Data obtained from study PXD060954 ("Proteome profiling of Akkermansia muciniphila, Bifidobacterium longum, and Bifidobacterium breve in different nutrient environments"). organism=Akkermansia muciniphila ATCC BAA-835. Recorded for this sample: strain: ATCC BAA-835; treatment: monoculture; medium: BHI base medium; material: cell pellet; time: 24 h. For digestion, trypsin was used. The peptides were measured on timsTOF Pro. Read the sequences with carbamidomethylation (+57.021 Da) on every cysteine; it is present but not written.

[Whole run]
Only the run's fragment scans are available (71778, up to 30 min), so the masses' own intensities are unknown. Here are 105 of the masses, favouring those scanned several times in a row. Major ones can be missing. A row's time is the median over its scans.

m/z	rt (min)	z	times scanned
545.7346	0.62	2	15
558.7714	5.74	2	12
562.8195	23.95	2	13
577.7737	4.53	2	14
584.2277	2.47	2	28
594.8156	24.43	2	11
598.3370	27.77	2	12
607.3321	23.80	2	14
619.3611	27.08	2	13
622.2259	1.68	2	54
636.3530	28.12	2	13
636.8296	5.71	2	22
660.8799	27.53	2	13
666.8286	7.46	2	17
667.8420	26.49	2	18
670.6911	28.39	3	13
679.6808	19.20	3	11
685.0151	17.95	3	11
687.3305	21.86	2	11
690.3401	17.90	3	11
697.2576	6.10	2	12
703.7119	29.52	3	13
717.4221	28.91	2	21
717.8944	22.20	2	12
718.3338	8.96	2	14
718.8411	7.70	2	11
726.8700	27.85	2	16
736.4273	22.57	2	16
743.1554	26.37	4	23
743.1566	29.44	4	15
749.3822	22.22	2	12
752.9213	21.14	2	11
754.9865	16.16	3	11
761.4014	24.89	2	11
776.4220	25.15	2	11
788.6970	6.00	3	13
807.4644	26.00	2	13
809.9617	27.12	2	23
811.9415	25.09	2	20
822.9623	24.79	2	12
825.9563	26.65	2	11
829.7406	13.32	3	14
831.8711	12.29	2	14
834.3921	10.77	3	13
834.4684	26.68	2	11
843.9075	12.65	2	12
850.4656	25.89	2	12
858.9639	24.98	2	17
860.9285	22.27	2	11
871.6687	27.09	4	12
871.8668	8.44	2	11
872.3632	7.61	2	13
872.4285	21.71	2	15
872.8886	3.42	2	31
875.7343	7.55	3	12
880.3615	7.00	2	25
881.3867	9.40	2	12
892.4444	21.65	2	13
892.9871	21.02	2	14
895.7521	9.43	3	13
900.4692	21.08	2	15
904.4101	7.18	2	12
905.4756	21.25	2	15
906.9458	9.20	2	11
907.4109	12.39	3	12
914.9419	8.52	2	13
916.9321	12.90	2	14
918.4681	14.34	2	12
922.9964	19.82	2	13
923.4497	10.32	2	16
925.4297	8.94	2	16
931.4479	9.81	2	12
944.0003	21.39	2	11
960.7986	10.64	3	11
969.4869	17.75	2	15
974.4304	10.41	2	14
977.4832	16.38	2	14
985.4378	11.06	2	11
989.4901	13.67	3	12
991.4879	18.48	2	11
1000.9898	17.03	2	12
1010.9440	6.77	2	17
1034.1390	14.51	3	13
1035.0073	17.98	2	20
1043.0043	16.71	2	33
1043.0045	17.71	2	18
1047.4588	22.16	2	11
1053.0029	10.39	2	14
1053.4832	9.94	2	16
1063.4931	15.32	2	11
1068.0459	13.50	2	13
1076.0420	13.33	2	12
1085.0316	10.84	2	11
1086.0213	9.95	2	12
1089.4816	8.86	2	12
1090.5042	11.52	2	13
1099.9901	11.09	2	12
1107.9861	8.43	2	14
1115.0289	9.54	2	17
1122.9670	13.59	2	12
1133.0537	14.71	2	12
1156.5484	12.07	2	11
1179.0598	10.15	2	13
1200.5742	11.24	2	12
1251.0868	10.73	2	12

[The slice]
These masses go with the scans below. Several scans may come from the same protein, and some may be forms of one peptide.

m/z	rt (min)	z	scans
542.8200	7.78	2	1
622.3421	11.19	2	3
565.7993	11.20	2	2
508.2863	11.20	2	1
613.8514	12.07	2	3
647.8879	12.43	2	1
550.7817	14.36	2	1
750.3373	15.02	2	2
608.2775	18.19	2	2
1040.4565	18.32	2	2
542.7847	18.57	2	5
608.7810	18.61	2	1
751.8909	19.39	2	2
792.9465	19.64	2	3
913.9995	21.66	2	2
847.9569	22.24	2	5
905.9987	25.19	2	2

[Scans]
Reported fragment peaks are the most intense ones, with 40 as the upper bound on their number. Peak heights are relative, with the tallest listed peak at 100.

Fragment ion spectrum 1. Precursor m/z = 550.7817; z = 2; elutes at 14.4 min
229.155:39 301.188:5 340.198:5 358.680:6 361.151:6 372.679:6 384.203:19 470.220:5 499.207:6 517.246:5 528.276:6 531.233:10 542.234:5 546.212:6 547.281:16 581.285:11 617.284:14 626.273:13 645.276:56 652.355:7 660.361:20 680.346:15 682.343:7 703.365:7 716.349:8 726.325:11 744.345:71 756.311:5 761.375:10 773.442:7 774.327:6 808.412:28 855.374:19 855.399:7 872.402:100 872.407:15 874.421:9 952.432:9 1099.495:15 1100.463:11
Annotation:
| m/z | ion |
|---|---|
| 229.155 | y2 |
| 384.203 | b3 |
| 531.233 | b4 |
| 645.276 | b5 |
| 744.345 | b6 |
| 372.679 | b6^2 |
| 872.407 | b7 |
| 581.285 | b5-CH4SO |
| 680.346 | b6-CH4SO |
| 726.325 | b6-H2O |
| 808.412 | b7-CH4SO |
| 855.374 | b7-NH3 |
| 952.432 | b8-NH3 |
| 617.284 | a5 |
| 716.349 | a6 |
| 361.151 | int(M[Oxidation]NV) |
| 546.212 | int(FHM[Oxidation]N) |
Shortlist:
#1 VFHM[Oxidation]NVQPL (confidence 0.99)
Source protein: Beta-hexosaminidase Amuc_2136 (Amuc_2136, B2UPR7)

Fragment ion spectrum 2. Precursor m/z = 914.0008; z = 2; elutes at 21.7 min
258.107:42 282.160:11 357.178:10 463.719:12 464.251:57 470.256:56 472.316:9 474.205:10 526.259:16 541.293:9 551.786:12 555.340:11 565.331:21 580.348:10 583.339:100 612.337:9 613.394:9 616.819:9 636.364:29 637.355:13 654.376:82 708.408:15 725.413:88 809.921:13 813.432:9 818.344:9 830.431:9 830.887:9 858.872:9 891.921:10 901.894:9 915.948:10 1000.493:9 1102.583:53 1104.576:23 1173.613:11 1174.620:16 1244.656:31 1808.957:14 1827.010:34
Annotation:
| m/z | ion |
|---|---|
| 464.251 | y4 |
| 1102.583 | y10 |
| 551.786 | y10^2 |
| 1173.613 | y11 |
| 1244.656 | y12 |
| 258.107 | b2 |
| 357.178 | b3 |
| 470.256 | b4 |
| 583.339 | b5 |
| 654.376 | b6 |
| 725.413 | b7 |
| 565.331 | b5-H2O |
| 636.364 | b6-H2O |
| 637.355 | b6-NH3 |
| 1174.620 | y11 isotope |
Shortlist:
#1 EQVLLAAPEGELLAVM[Oxidation]K (confidence 0.90)
Source protein: Beta-hexosaminidase Amuc_2136 (Amuc_2136, B2UPR7)

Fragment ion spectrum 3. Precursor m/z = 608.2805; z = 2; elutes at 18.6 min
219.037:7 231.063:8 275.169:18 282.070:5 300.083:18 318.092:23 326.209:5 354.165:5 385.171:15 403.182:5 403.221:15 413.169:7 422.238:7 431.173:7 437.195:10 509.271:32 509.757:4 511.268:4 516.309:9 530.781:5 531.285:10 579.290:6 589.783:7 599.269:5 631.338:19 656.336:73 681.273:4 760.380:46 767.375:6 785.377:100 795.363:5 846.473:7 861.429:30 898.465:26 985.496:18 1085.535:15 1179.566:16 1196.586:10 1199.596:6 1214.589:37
Annotation:
| m/z | ion |
|---|---|
| 275.169 | y3 |
| 422.238 | y4 |
| 509.271 | y5 |
| 656.336 | y6 |
| 785.377 | y7 |
| 898.465 | y8 |
| 985.496 | y9 |
| 231.063 | b2 |
| 318.092 | b3 |
| 431.173 | b4 |
| 767.375 | y7-H2O |
| 300.083 | b3-H2O |
| 413.169 | b4-H2O |
| 403.182 | a4 |
| 599.269 | parent-H2O^2 |
Shortlist:
#1 DDSLEFSFGAK (confidence 0.99)
Source protein: Beta-hexosaminidase Amuc_2136 (Amuc_2136, B2UPR7)

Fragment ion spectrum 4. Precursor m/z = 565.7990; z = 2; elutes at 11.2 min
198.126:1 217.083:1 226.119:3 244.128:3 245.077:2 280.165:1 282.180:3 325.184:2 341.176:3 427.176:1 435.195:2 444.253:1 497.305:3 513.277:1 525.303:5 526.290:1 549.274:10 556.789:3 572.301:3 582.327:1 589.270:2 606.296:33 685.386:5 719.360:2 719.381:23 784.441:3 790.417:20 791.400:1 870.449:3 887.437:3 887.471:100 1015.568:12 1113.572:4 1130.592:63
Annotation:
| m/z | ion |
|---|---|
| 549.274 | y4 |
| 606.296 | y5 |
| 719.381 | y6 |
| 790.417 | y7 |
| 887.471 | y8 |
| 1015.568 | y9 |
| 244.128 | b2 |
| 341.176 | b3 |
| 525.303 | b5 |
| 582.327 | b6 |
| 435.195 | y3-NH3 |
| 589.270 | y5-NH3 |
| 870.449 | y8-NH3 |
| 226.119 | b2-H2O |
| 497.305 | a5 |
| 556.789 | parent-H2O^2 |
| 1130.592 | parent |
| 282.180 | int(PAL) |
Shortlist:
#1 DKPALGPNYR (confidence 0.99)
Source protein: Beta-hexosaminidase Amuc_2136 (Amuc_2136, B2UPR7)

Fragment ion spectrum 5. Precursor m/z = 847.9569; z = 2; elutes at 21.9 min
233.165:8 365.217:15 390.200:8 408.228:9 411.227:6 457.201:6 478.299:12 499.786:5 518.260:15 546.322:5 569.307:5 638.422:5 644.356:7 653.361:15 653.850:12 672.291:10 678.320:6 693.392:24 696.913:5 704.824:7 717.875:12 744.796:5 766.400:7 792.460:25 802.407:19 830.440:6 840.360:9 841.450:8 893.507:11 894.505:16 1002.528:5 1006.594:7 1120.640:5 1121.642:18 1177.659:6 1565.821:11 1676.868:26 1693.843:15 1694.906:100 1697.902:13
Annotation:
| m/z | ion |
|---|---|
| 365.217 | y3 |
| 478.299 | y4 |
| 693.392 | y6 |
| 792.460 | y7 |
| 893.507 | y8 |
| 1006.594 | y9 |
| 1120.640 | y10 |
| 1177.659 | y11 |
| 653.361 | y12^2 |
| 717.875 | y13^2 |
| 390.200 | b3 |
| 518.260 | b4 |
| 802.407 | b7 |
| 1002.528 | b9 |
| 644.356 | y12-H2O^2 |
| 672.291 | b6-NH3 |
| 233.165 | a2 |
| 1694.906 | parent |
Shortlist:
#1 LFEQGNLTVSQIFAK (confidence 0.99)
Source protein: Uncharacterized protein (Amuc_1718, B2UMI0)

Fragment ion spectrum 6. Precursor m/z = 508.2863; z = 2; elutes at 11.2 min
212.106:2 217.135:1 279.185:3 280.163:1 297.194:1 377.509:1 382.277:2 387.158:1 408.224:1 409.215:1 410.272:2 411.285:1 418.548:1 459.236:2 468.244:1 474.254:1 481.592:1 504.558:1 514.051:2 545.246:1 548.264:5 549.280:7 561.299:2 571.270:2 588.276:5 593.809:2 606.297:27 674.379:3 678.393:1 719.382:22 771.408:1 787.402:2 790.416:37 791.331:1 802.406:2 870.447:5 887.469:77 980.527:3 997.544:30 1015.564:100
Against scan 4, the neutral mass is about 115.03 Da lighter. Recurring here: that scan's y4, y5, y6, y7 and y8. Shifted by that mass: that scan's b5 to 410.272 (b4 here).
Annotation:
| m/z | ion |
|---|---|
| 549.280 | y4 |
| 606.297 | y5 |
| 719.382 | y6 |
| 790.416 | y7 |
| 887.469 | y8 |
| 297.194 | b3 |
| 410.272 | b4 |
| 678.393 | b7 |
| 870.447 | y8-NH3 |
| 279.185 | b3-H2O |
| 280.163 | b3-NH3 |
| 382.277 | a4 |
| 1015.564 | parent |
Shortlist:
#1 KPALGPNYR (confidence 0.99)
Source protein: Beta-hexosaminidase Amuc_2136 (Amuc_2136, B2UPR7)

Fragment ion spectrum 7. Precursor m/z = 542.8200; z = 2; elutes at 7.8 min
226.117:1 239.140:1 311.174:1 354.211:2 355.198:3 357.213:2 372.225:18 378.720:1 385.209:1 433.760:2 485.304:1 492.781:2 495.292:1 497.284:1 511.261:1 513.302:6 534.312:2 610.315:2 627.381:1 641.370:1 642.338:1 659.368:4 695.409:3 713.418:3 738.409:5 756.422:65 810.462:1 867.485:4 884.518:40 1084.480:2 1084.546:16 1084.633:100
Annotation:
| m/z | ion |
|---|---|
| 372.225 | y3 |
| 485.304 | y4 |
| 659.368 | y6 |
| 756.422 | y7 |
| 378.720 | y7^2 |
| 884.518 | y8 |
| 513.302 | b5 |
| 713.418 | b7 |
| 357.213 | b7^2 |
| 810.462 | b8 |
| 354.211 | y3-H2O |
| 355.198 | y3-NH3 |
| 641.370 | y6-H2O |
| 642.338 | y6-NH3 |
| 738.409 | y7-H2O |
| 867.485 | y8-NH3 |
| 433.760 | y8-H2O^2 |
| 495.292 | b5-H2O |
| 695.409 | b7-H2O |
| 534.312 | parent-NH3^2 |
| 1084.633 | parent |
| 226.117 | int(PQ) |
| 385.209 | int(PSSL) |
| 610.315 | int(PSSLPQ) |
Shortlist:
#1 TVKPSSLPQK (confidence 0.99)
Source protein: Beta-hexosaminidase Amuc_2136 (Amuc_2136, B2UPR7)

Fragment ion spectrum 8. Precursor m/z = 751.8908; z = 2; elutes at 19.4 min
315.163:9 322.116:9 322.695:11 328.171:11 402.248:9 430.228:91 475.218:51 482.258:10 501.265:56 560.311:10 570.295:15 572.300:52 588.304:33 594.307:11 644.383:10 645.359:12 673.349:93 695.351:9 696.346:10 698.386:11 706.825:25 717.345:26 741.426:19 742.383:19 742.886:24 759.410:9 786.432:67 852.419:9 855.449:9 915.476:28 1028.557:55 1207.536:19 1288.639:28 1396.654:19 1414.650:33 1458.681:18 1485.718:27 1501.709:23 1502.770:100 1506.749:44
Annotation:
| m/z | ion |
|---|---|
| 430.228 | y4 |
| 501.265 | y5 |
| 572.300 | y6 |
| 673.349 | y7 |
| 786.432 | y8 |
| 915.476 | y9 |
| 1028.557 | y10 |
| 1288.639 | y12 |
| 695.351 | y13^2 |
| 475.218 | b4 |
| 588.304 | b5 |
| 717.345 | b6 |
| 315.163 | y3-H2O |
| 328.171 | b3-H2O |
| 570.295 | b5-H2O |
| 560.311 | a5 |
| 742.886 | parent-H2O^2 |
| 1502.770 | parent |
Shortlist:
#1 LTMELELTAAPEGK (confidence 0.99)
Source protein: Beta-hexosaminidase Amuc_2136 (Amuc_2136, B2UPR7)

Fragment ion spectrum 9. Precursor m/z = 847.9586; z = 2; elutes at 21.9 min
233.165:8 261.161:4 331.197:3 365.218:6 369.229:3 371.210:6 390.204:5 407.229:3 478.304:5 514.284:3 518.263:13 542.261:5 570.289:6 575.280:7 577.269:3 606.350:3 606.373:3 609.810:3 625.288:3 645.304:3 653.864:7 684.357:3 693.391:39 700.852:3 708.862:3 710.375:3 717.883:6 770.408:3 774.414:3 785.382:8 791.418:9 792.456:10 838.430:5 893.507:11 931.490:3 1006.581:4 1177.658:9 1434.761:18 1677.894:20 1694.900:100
Same precursor as scan 5 and at about the same time. Recurring here: that scan's y3, y4, y6, y7, y8, y9, y11 and y13^2.
Annotation:
| m/z | ion |
|---|---|
| 365.218 | y3 |
| 478.304 | y4 |
| 606.350 | y5 |
| 693.391 | y6 |
| 792.456 | y7 |
| 893.507 | y8 |
| 1006.581 | y9 |
| 1177.658 | y11 |
| 1434.761 | y13 |
| 717.883 | y13^2 |
| 791.418 | y14^2 |
| 261.161 | b2 |
| 390.204 | b3 |
| 518.263 | b4 |
| 575.280 | b5 |
| 785.382 | b7-NH3 |
| 233.165 | a2 |
Shortlist:
#1 LFEQGNLTVSQIFAK (confidence 0.99)
Source protein: Uncharacterized protein (Amuc_1718, B2UMI0)

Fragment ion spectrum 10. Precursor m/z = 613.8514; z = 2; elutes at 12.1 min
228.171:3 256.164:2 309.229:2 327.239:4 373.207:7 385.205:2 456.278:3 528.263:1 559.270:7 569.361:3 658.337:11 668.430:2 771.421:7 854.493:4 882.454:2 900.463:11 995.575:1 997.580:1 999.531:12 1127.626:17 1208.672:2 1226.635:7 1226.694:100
Annotation:
| m/z | ion |
|---|---|
| 373.207 | y3 |
| 559.270 | y5 |
| 658.337 | y6 |
| 771.421 | y7 |
| 900.463 | y8 |
| 999.531 | y9 |
| 1127.626 | y10 |
| 228.171 | b2 |
| 327.239 | b3 |
| 456.278 | b4 |
| 569.361 | b5 |
| 668.430 | b6 |
| 854.493 | b8 |
| 882.454 | y8-H2O |
| 309.229 | b3-H2O |
| 1226.694 | parent |
Shortlist:
#1 VKVEIVGEPEK (confidence 0.99)
Source protein: Beta-hexosaminidase Amuc_2136 (Amuc_2136, B2UPR7)

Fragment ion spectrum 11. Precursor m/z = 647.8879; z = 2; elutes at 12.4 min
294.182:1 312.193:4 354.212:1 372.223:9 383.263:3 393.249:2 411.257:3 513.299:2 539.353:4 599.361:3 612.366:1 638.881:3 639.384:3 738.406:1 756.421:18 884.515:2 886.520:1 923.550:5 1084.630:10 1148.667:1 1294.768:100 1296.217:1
Relative to scan 7, the neutral mass is about 210.14 Da heavier. Recurring here: that scan's y3, y7 and y8. Shifted by that mass: that scan's b7 to 923.550 (b9 here).
Annotation:
| m/z | ion |
|---|---|
| 372.223 | y3 |
| 756.421 | y7 |
| 884.515 | y8 |
| 1084.630 | y10 |
| 599.361 | y11^2 |
| 312.193 | b3 |
| 411.257 | b4 |
| 539.353 | b5 |
| 923.550 | b9 |
| 1148.667 | b11 |
| 354.212 | y3-H2O |
| 738.406 | y7-H2O |
| 294.182 | b3-H2O |
| 393.249 | b4-H2O |
| 383.263 | a4 |
| 638.881 | parent-H2O^2 |
| 1294.768 | parent |
| 639.384 | parent-H2O^2 isotope |
Shortlist:
#1 PLTVKPSSLPQK (confidence 0.99)
Source protein: Beta-hexosaminidase Amuc_2136 (Amuc_2136, B2UPR7)

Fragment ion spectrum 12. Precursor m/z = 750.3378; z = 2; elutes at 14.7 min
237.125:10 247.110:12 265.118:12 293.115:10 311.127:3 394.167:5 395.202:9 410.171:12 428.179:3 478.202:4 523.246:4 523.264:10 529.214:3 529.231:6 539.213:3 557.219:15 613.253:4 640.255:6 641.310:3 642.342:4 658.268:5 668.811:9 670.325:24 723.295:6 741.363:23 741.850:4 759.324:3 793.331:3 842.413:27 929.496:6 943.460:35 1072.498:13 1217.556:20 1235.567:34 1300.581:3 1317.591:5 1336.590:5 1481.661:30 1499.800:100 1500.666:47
Annotation:
| m/z | ion |
|---|---|
| 395.202 | y3 |
| 523.264 | y4 |
| 670.325 | y5 |
| 741.363 | y6 |
| 842.413 | y7 |
| 943.460 | y8 |
| 1072.498 | y9 |
| 1235.567 | y10 |
| 1336.590 | y11 |
| 668.811 | y11^2 |
| 265.118 | b2 |
| 428.179 | b3 |
| 557.219 | b4 |
| 658.268 | b5 |
| 759.324 | b6 |
| 1217.556 | y10-H2O |
| 247.110 | b2-H2O |
| 410.171 | b3-H2O |
| 539.213 | b4-H2O |
| 640.255 | b5-H2O |
| 237.125 | a2 |
Shortlist:
#1 YTYETTAFQGYR (confidence 0.90)
Source protein: Uncharacterized protein (Amuc_1718, B2UMI0)

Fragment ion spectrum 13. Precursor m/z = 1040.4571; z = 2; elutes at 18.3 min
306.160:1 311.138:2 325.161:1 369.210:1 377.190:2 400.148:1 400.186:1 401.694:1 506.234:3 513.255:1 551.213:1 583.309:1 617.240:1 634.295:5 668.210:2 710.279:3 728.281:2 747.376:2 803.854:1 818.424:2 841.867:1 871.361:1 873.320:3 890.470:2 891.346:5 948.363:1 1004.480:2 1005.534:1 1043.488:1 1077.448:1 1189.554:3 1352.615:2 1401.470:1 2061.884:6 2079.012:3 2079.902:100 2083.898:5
Annotation:
| m/z | ion |
|---|---|
| 306.160 | y2 |
| 377.190 | y3 |
| 506.234 | y4 |
| 634.295 | y5 |
| 747.376 | y6 |
| 818.424 | y7 |
| 1004.480 | y9 |
| 1189.554 | y12 |
| 1352.615 | y13 |
| 841.867 | y16^2 |
| 311.138 | b2 |
| 728.281 | b6 |
| 891.346 | b7 |
| 948.363 | b8 |
| 710.279 | b6-H2O |
| 873.320 | b7-H2O |
| 2079.902 | parent |
Shortlist:
#1 YFSDSQYGGADAALQEAMR (confidence 0.99)
Source protein: Uncharacterized protein (Amuc_1718, B2UMI0)

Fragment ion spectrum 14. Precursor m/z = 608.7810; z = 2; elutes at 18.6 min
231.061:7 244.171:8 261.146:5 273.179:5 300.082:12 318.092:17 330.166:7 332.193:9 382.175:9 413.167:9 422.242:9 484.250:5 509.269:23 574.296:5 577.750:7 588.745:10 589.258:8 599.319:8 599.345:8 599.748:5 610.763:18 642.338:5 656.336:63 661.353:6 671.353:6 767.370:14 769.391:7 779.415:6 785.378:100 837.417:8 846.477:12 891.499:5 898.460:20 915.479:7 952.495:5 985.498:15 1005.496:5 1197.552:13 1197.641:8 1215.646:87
Annotation:
| m/z | ion |
|---|---|
| 422.242 | y4 |
| 509.269 | y5 |
| 656.336 | y6 |
| 785.378 | y7 |
| 898.460 | y8 |
| 985.498 | y9 |
| 231.061 | b2 |
| 318.092 | b3 |
| 767.370 | y7-H2O |
| 484.250 | y9-H2O^2 |
| 300.082 | b3-H2O |
| 413.167 | b4-H2O |
| 330.166 | int(SLE) |
| 382.175 | int(FSF) |
Shortlist:
#1 DDSLEFSFGAK selected as M+1 (confidence 0.99)
Source protein: Beta-hexosaminidase Amuc_2136 (Amuc_2136, B2UPR7)

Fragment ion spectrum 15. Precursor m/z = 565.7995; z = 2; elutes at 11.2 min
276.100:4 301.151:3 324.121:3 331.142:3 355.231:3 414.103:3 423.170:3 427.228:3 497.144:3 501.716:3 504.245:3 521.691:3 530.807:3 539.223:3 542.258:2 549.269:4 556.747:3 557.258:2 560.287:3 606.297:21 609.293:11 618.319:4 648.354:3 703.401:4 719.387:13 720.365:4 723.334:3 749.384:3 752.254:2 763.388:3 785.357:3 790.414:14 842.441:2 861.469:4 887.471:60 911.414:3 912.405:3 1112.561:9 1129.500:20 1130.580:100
Same precursor as scan 4 and at about the same time. The peaks in common include scan 4's y4, y5, y6, y7 and y8.
Annotation:
| m/z | ion |
|---|---|
| 549.269 | y4 |
| 606.297 | y5 |
| 719.387 | y6 |
| 790.414 | y7 |
| 887.471 | y8 |
Shortlist:
#1 DKPALGPNYR (confidence 0.99)
Source protein: Beta-hexosaminidase Amuc_2136 (Amuc_2136, B2UPR7)

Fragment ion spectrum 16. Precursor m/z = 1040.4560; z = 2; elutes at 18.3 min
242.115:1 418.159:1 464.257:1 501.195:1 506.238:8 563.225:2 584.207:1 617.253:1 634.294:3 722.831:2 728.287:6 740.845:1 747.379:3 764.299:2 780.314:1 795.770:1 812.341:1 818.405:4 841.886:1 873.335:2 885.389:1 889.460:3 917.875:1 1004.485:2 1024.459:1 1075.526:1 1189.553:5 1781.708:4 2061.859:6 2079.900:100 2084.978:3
The same precursor as scan 13 and at about the same time. Recurring here: scan 13's b6, y4, y5, y6, y7, y9, y12 and y16^2.
Annotation:
| m/z | ion |
|---|---|
| 506.238 | y4 |
| 634.294 | y5 |
| 747.379 | y6 |
| 818.405 | y7 |
| 889.460 | y8 |
| 1004.485 | y9 |
| 1075.526 | y10 |
| 1189.553 | y12 |
| 740.845 | y14^2 |
| 841.886 | y16^2 |
| 885.389 | y17^2 |
| 728.287 | b6 |
| 873.335 | b7-H2O |
| 2079.900 | parent |
| 418.159 | int(SDSQ) |
Shortlist:
#1 YFSDSQYGGADAALQEAMR (confidence 0.99)
Source protein: Uncharacterized protein (Amuc_1718, B2UMI0)

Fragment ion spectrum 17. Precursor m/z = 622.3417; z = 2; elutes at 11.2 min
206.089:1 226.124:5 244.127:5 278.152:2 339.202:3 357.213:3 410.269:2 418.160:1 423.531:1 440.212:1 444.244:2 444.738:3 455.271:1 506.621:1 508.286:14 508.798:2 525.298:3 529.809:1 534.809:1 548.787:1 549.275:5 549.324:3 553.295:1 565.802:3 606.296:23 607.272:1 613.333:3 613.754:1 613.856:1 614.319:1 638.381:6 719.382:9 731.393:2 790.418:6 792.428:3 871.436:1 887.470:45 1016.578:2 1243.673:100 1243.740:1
Against scan 15, this peptide measures about 113.08 Da heavier. Shared peaks include scan 15's y4, y5, y6, y7 and y8.
Annotation:
| m/z | ion |
|---|---|
| 549.275 | y4 |
| 606.296 | y5 |
| 719.382 | y6 |
| 790.418 | y7 |
| 887.470 | y8 |
| 444.244 | y8^2 |
| 508.286 | y9^2 |
| 565.802 | y10^2 |
| 357.213 | b3 |
| 525.298 | b5 |
| 638.381 | b6 |
| 339.202 | b3-H2O |
| 613.333 | parent-H2O^2 |
| 1243.673 | parent |
| 244.127 | int(DK) |
Shortlist:
#1 LDKPALGPNYR (confidence 0.99)
Source protein: Beta-hexosaminidase Amuc_2136 (Amuc_2136, B2UPR7)

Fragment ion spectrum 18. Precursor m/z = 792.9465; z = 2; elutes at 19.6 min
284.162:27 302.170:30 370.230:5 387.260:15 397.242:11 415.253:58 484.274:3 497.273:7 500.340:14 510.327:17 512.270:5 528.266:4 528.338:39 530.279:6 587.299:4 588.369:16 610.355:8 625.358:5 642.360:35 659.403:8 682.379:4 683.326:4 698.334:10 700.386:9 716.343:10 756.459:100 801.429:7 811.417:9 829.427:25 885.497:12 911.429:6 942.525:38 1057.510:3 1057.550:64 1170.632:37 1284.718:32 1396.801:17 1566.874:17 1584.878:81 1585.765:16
Annotation:
| m/z | ion |
|---|---|
| 588.369 | y6 |
| 659.403 | y7 |
| 756.459 | y8 |
| 885.497 | y9 |
| 942.525 | y10 |
| 1057.550 | y11 |
| 1170.632 | y12 |
| 642.360 | y13^2 |
| 1396.801 | y14 |
| 302.170 | b3 |
| 415.253 | b4 |
| 528.338 | b5 |
| 700.386 | b7 |
| 829.427 | b8 |
| 284.162 | b3-H2O |
| 397.242 | b4-H2O |
| 510.327 | b5-H2O |
| 625.358 | b6-H2O |
| 682.379 | b7-H2O |
| 811.417 | b8-H2O |
| 387.260 | a4 |
| 500.340 | a5 |
| 801.429 | a8 |
| 1584.878 | parent |
| 497.273 | int(PAGTAV) |
Shortlist:
#1 TSLLLDGEPAGTAVLK (confidence 0.99)
Source protein: Beta-hexosaminidase Amuc_2136 (Amuc_2136, B2UPR7)

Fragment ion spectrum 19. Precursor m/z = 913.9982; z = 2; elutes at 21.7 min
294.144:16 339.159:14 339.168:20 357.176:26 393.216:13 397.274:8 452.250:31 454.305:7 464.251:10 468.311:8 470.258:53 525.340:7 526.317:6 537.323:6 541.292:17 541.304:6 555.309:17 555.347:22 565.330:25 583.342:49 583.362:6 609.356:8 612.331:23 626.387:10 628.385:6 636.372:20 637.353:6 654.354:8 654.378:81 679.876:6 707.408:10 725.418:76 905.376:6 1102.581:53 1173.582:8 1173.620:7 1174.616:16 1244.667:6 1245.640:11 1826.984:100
The same precursor as scan 2 and at about the same time. The peaks in common include that scan's b4, b5, b6, b7, y4, y10, y11 and y12.
Annotation:
| m/z | ion |
|---|---|
| 294.144 | y2 |
| 393.216 | y3 |
| 464.251 | y4 |
| 1102.581 | y10 |
| 1173.620 | y11 |
| 1244.667 | y12 |
| 357.176 | b3 |
| 470.258 | b4 |
| 583.342 | b5 |
| 654.378 | b6 |
| 725.418 | b7 |
| 339.168 | b3-H2O |
| 452.250 | b4-H2O |
| 565.330 | b5-H2O |
| 636.372 | b6-H2O |
| 637.353 | b6-NH3 |
| 707.408 | b7-H2O |
| 555.347 | a5 |
| 626.387 | a6 |
| 1826.984 | parent |
Shortlist:
#1 EQVLLAAPEGELLAVM[Oxidation]K (confidence 0.99)
Source protein: Beta-hexosaminidase Amuc_2136 (Amuc_2136, B2UPR7)

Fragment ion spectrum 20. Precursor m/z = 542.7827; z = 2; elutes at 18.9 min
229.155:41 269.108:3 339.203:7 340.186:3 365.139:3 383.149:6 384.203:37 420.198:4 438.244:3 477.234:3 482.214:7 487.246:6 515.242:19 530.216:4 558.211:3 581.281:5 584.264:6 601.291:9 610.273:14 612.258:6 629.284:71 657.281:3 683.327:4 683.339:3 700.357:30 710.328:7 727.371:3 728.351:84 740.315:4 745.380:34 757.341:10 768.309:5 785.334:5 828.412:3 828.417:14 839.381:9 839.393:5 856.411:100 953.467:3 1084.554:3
Against scan 1, this peptide measures about 16.00 Da lighter. Shared peaks include scan 1's b3 and y2. Shifted by that mass: scan 1's b4 to 515.242, b5 to 629.284, b6 to 728.351, b7 to 856.411.
Annotation:
| m/z | ion |
|---|---|
| 229.155 | y2 |
| 384.203 | b3 |
| 515.242 | b4 |
| 629.284 | b5 |
| 728.351 | b6 |
| 856.411 | b7 |
| 953.467 | b8 |
| 477.234 | b8^2 |
| 339.203 | y3-H2O |
| 340.186 | y3-NH3 |
| 612.258 | b5-NH3 |
| 839.381 | b7-NH3 |
| 420.198 | b7-NH3^2 |
| 487.246 | a4 |
| 601.291 | a5 |
| 700.357 | a6 |
| 828.417 | a7 |
| 1084.554 | parent |
| 269.108 | int(HM) |
| 383.149 | int(HMN) |
| 482.214 | int(HMNV) |
| 530.216 | int(FHMN) |
Shortlist:
#1 VFHMNVQPL (confidence 0.99)
Source protein: Beta-hexosaminidase Amuc_2136 (Amuc_2136, B2UPR7)

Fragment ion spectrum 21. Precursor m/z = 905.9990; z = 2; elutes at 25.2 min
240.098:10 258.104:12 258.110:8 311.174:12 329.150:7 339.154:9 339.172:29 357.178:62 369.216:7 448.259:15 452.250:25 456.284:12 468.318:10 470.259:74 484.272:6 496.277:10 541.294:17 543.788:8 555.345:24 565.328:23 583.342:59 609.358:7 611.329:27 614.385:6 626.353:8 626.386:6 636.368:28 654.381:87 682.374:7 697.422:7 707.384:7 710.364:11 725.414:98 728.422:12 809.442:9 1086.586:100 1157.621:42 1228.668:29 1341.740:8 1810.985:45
Against scan 19, this peptide measures about 16.00 Da lighter. Shared peaks include that scan's b3, b4, b5, b6 and b7. Shifted by that mass: scan 19's y4 to 448.259, y10 to 1086.586, y11 to 1157.621, y12 to 1228.668.
Annotation:
| m/z | ion |
|---|---|
| 448.259 | y4 |
| 1086.586 | y10 |
| 543.788 | y10^2 |
| 1157.621 | y11 |
| 1228.668 | y12 |
| 1341.740 | y13 |
| 258.110 | b2 |
| 357.178 | b3 |
| 470.259 | b4 |
| 583.342 | b5 |
| 654.381 | b6 |
| 725.414 | b7 |
| 240.098 | b2-H2O |
| 452.250 | b4-H2O |
| 565.328 | b5-H2O |
| 636.368 | b6-H2O |
| 555.345 | a5 |
| 626.386 | a6 |
| 697.422 | a7 |
| 1810.985 | parent |
Shortlist:
#1 EQVLLAAPEGELLAVMK (confidence 0.90)
Source protein: Beta-hexosaminidase Amuc_2136 (Amuc_2136, B2UPR7)

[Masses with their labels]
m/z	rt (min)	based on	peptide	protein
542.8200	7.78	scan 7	TVKPSSLPQK	Amuc_2136
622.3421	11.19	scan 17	LDKPALGPNYR	Amuc_2136
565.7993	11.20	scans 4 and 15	DKPALGPNYR	Amuc_2136
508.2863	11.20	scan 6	KPALGPNYR	Amuc_2136
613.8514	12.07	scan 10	VKVEIVGEPEK	Amuc_2136
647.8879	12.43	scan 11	PLTVKPSSLPQK	Amuc_2136
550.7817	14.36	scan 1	VFHM[Oxidation]NVQPL	Amuc_2136
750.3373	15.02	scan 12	YTYETTAFQGYR	Uncharacterized protein (B2UMI0)
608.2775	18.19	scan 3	DDSLEFSFGAK	Amuc_2136
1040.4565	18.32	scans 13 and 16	YFSDSQYGGADAALQEAMR	Uncharacterized protein (B2UMI0)
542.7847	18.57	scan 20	VFHMNVQPL	Amuc_2136
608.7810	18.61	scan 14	DDSLEFSFGAK selected as M+1	Amuc_2136
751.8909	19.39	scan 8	LTMELELTAAPEGK	Amuc_2136
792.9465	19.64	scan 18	TSLLLDGEPAGTAVLK	Amuc_2136
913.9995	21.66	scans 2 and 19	EQVLLAAPEGELLAVM[Oxidation]K	Amuc_2136
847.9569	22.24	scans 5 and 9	LFEQGNLTVSQIFAK	Uncharacterized protein (B2UMI0)
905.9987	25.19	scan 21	EQVLLAAPEGELLAVMK	Amuc_2136

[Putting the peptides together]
- Scans 1, 2, 3, 4, 6, 7, 8, 10, 11, 14, 15, 17, 18, 19, 20 and 21: 11 peptides of Beta-hexosaminidase Amuc_2136 (Amuc_2136, B2UPR7). These scans cover residues 604-657, 666-676, 683-709 and 748-756 of its 756 residues.
- Scans 5, 9, 12, 13 and 16: 3 peptides of Uncharacterized protein (Amuc_1718, B2UMI0). These scans cover residues 9-20, 33-51 and 59-73 of its 108 residues.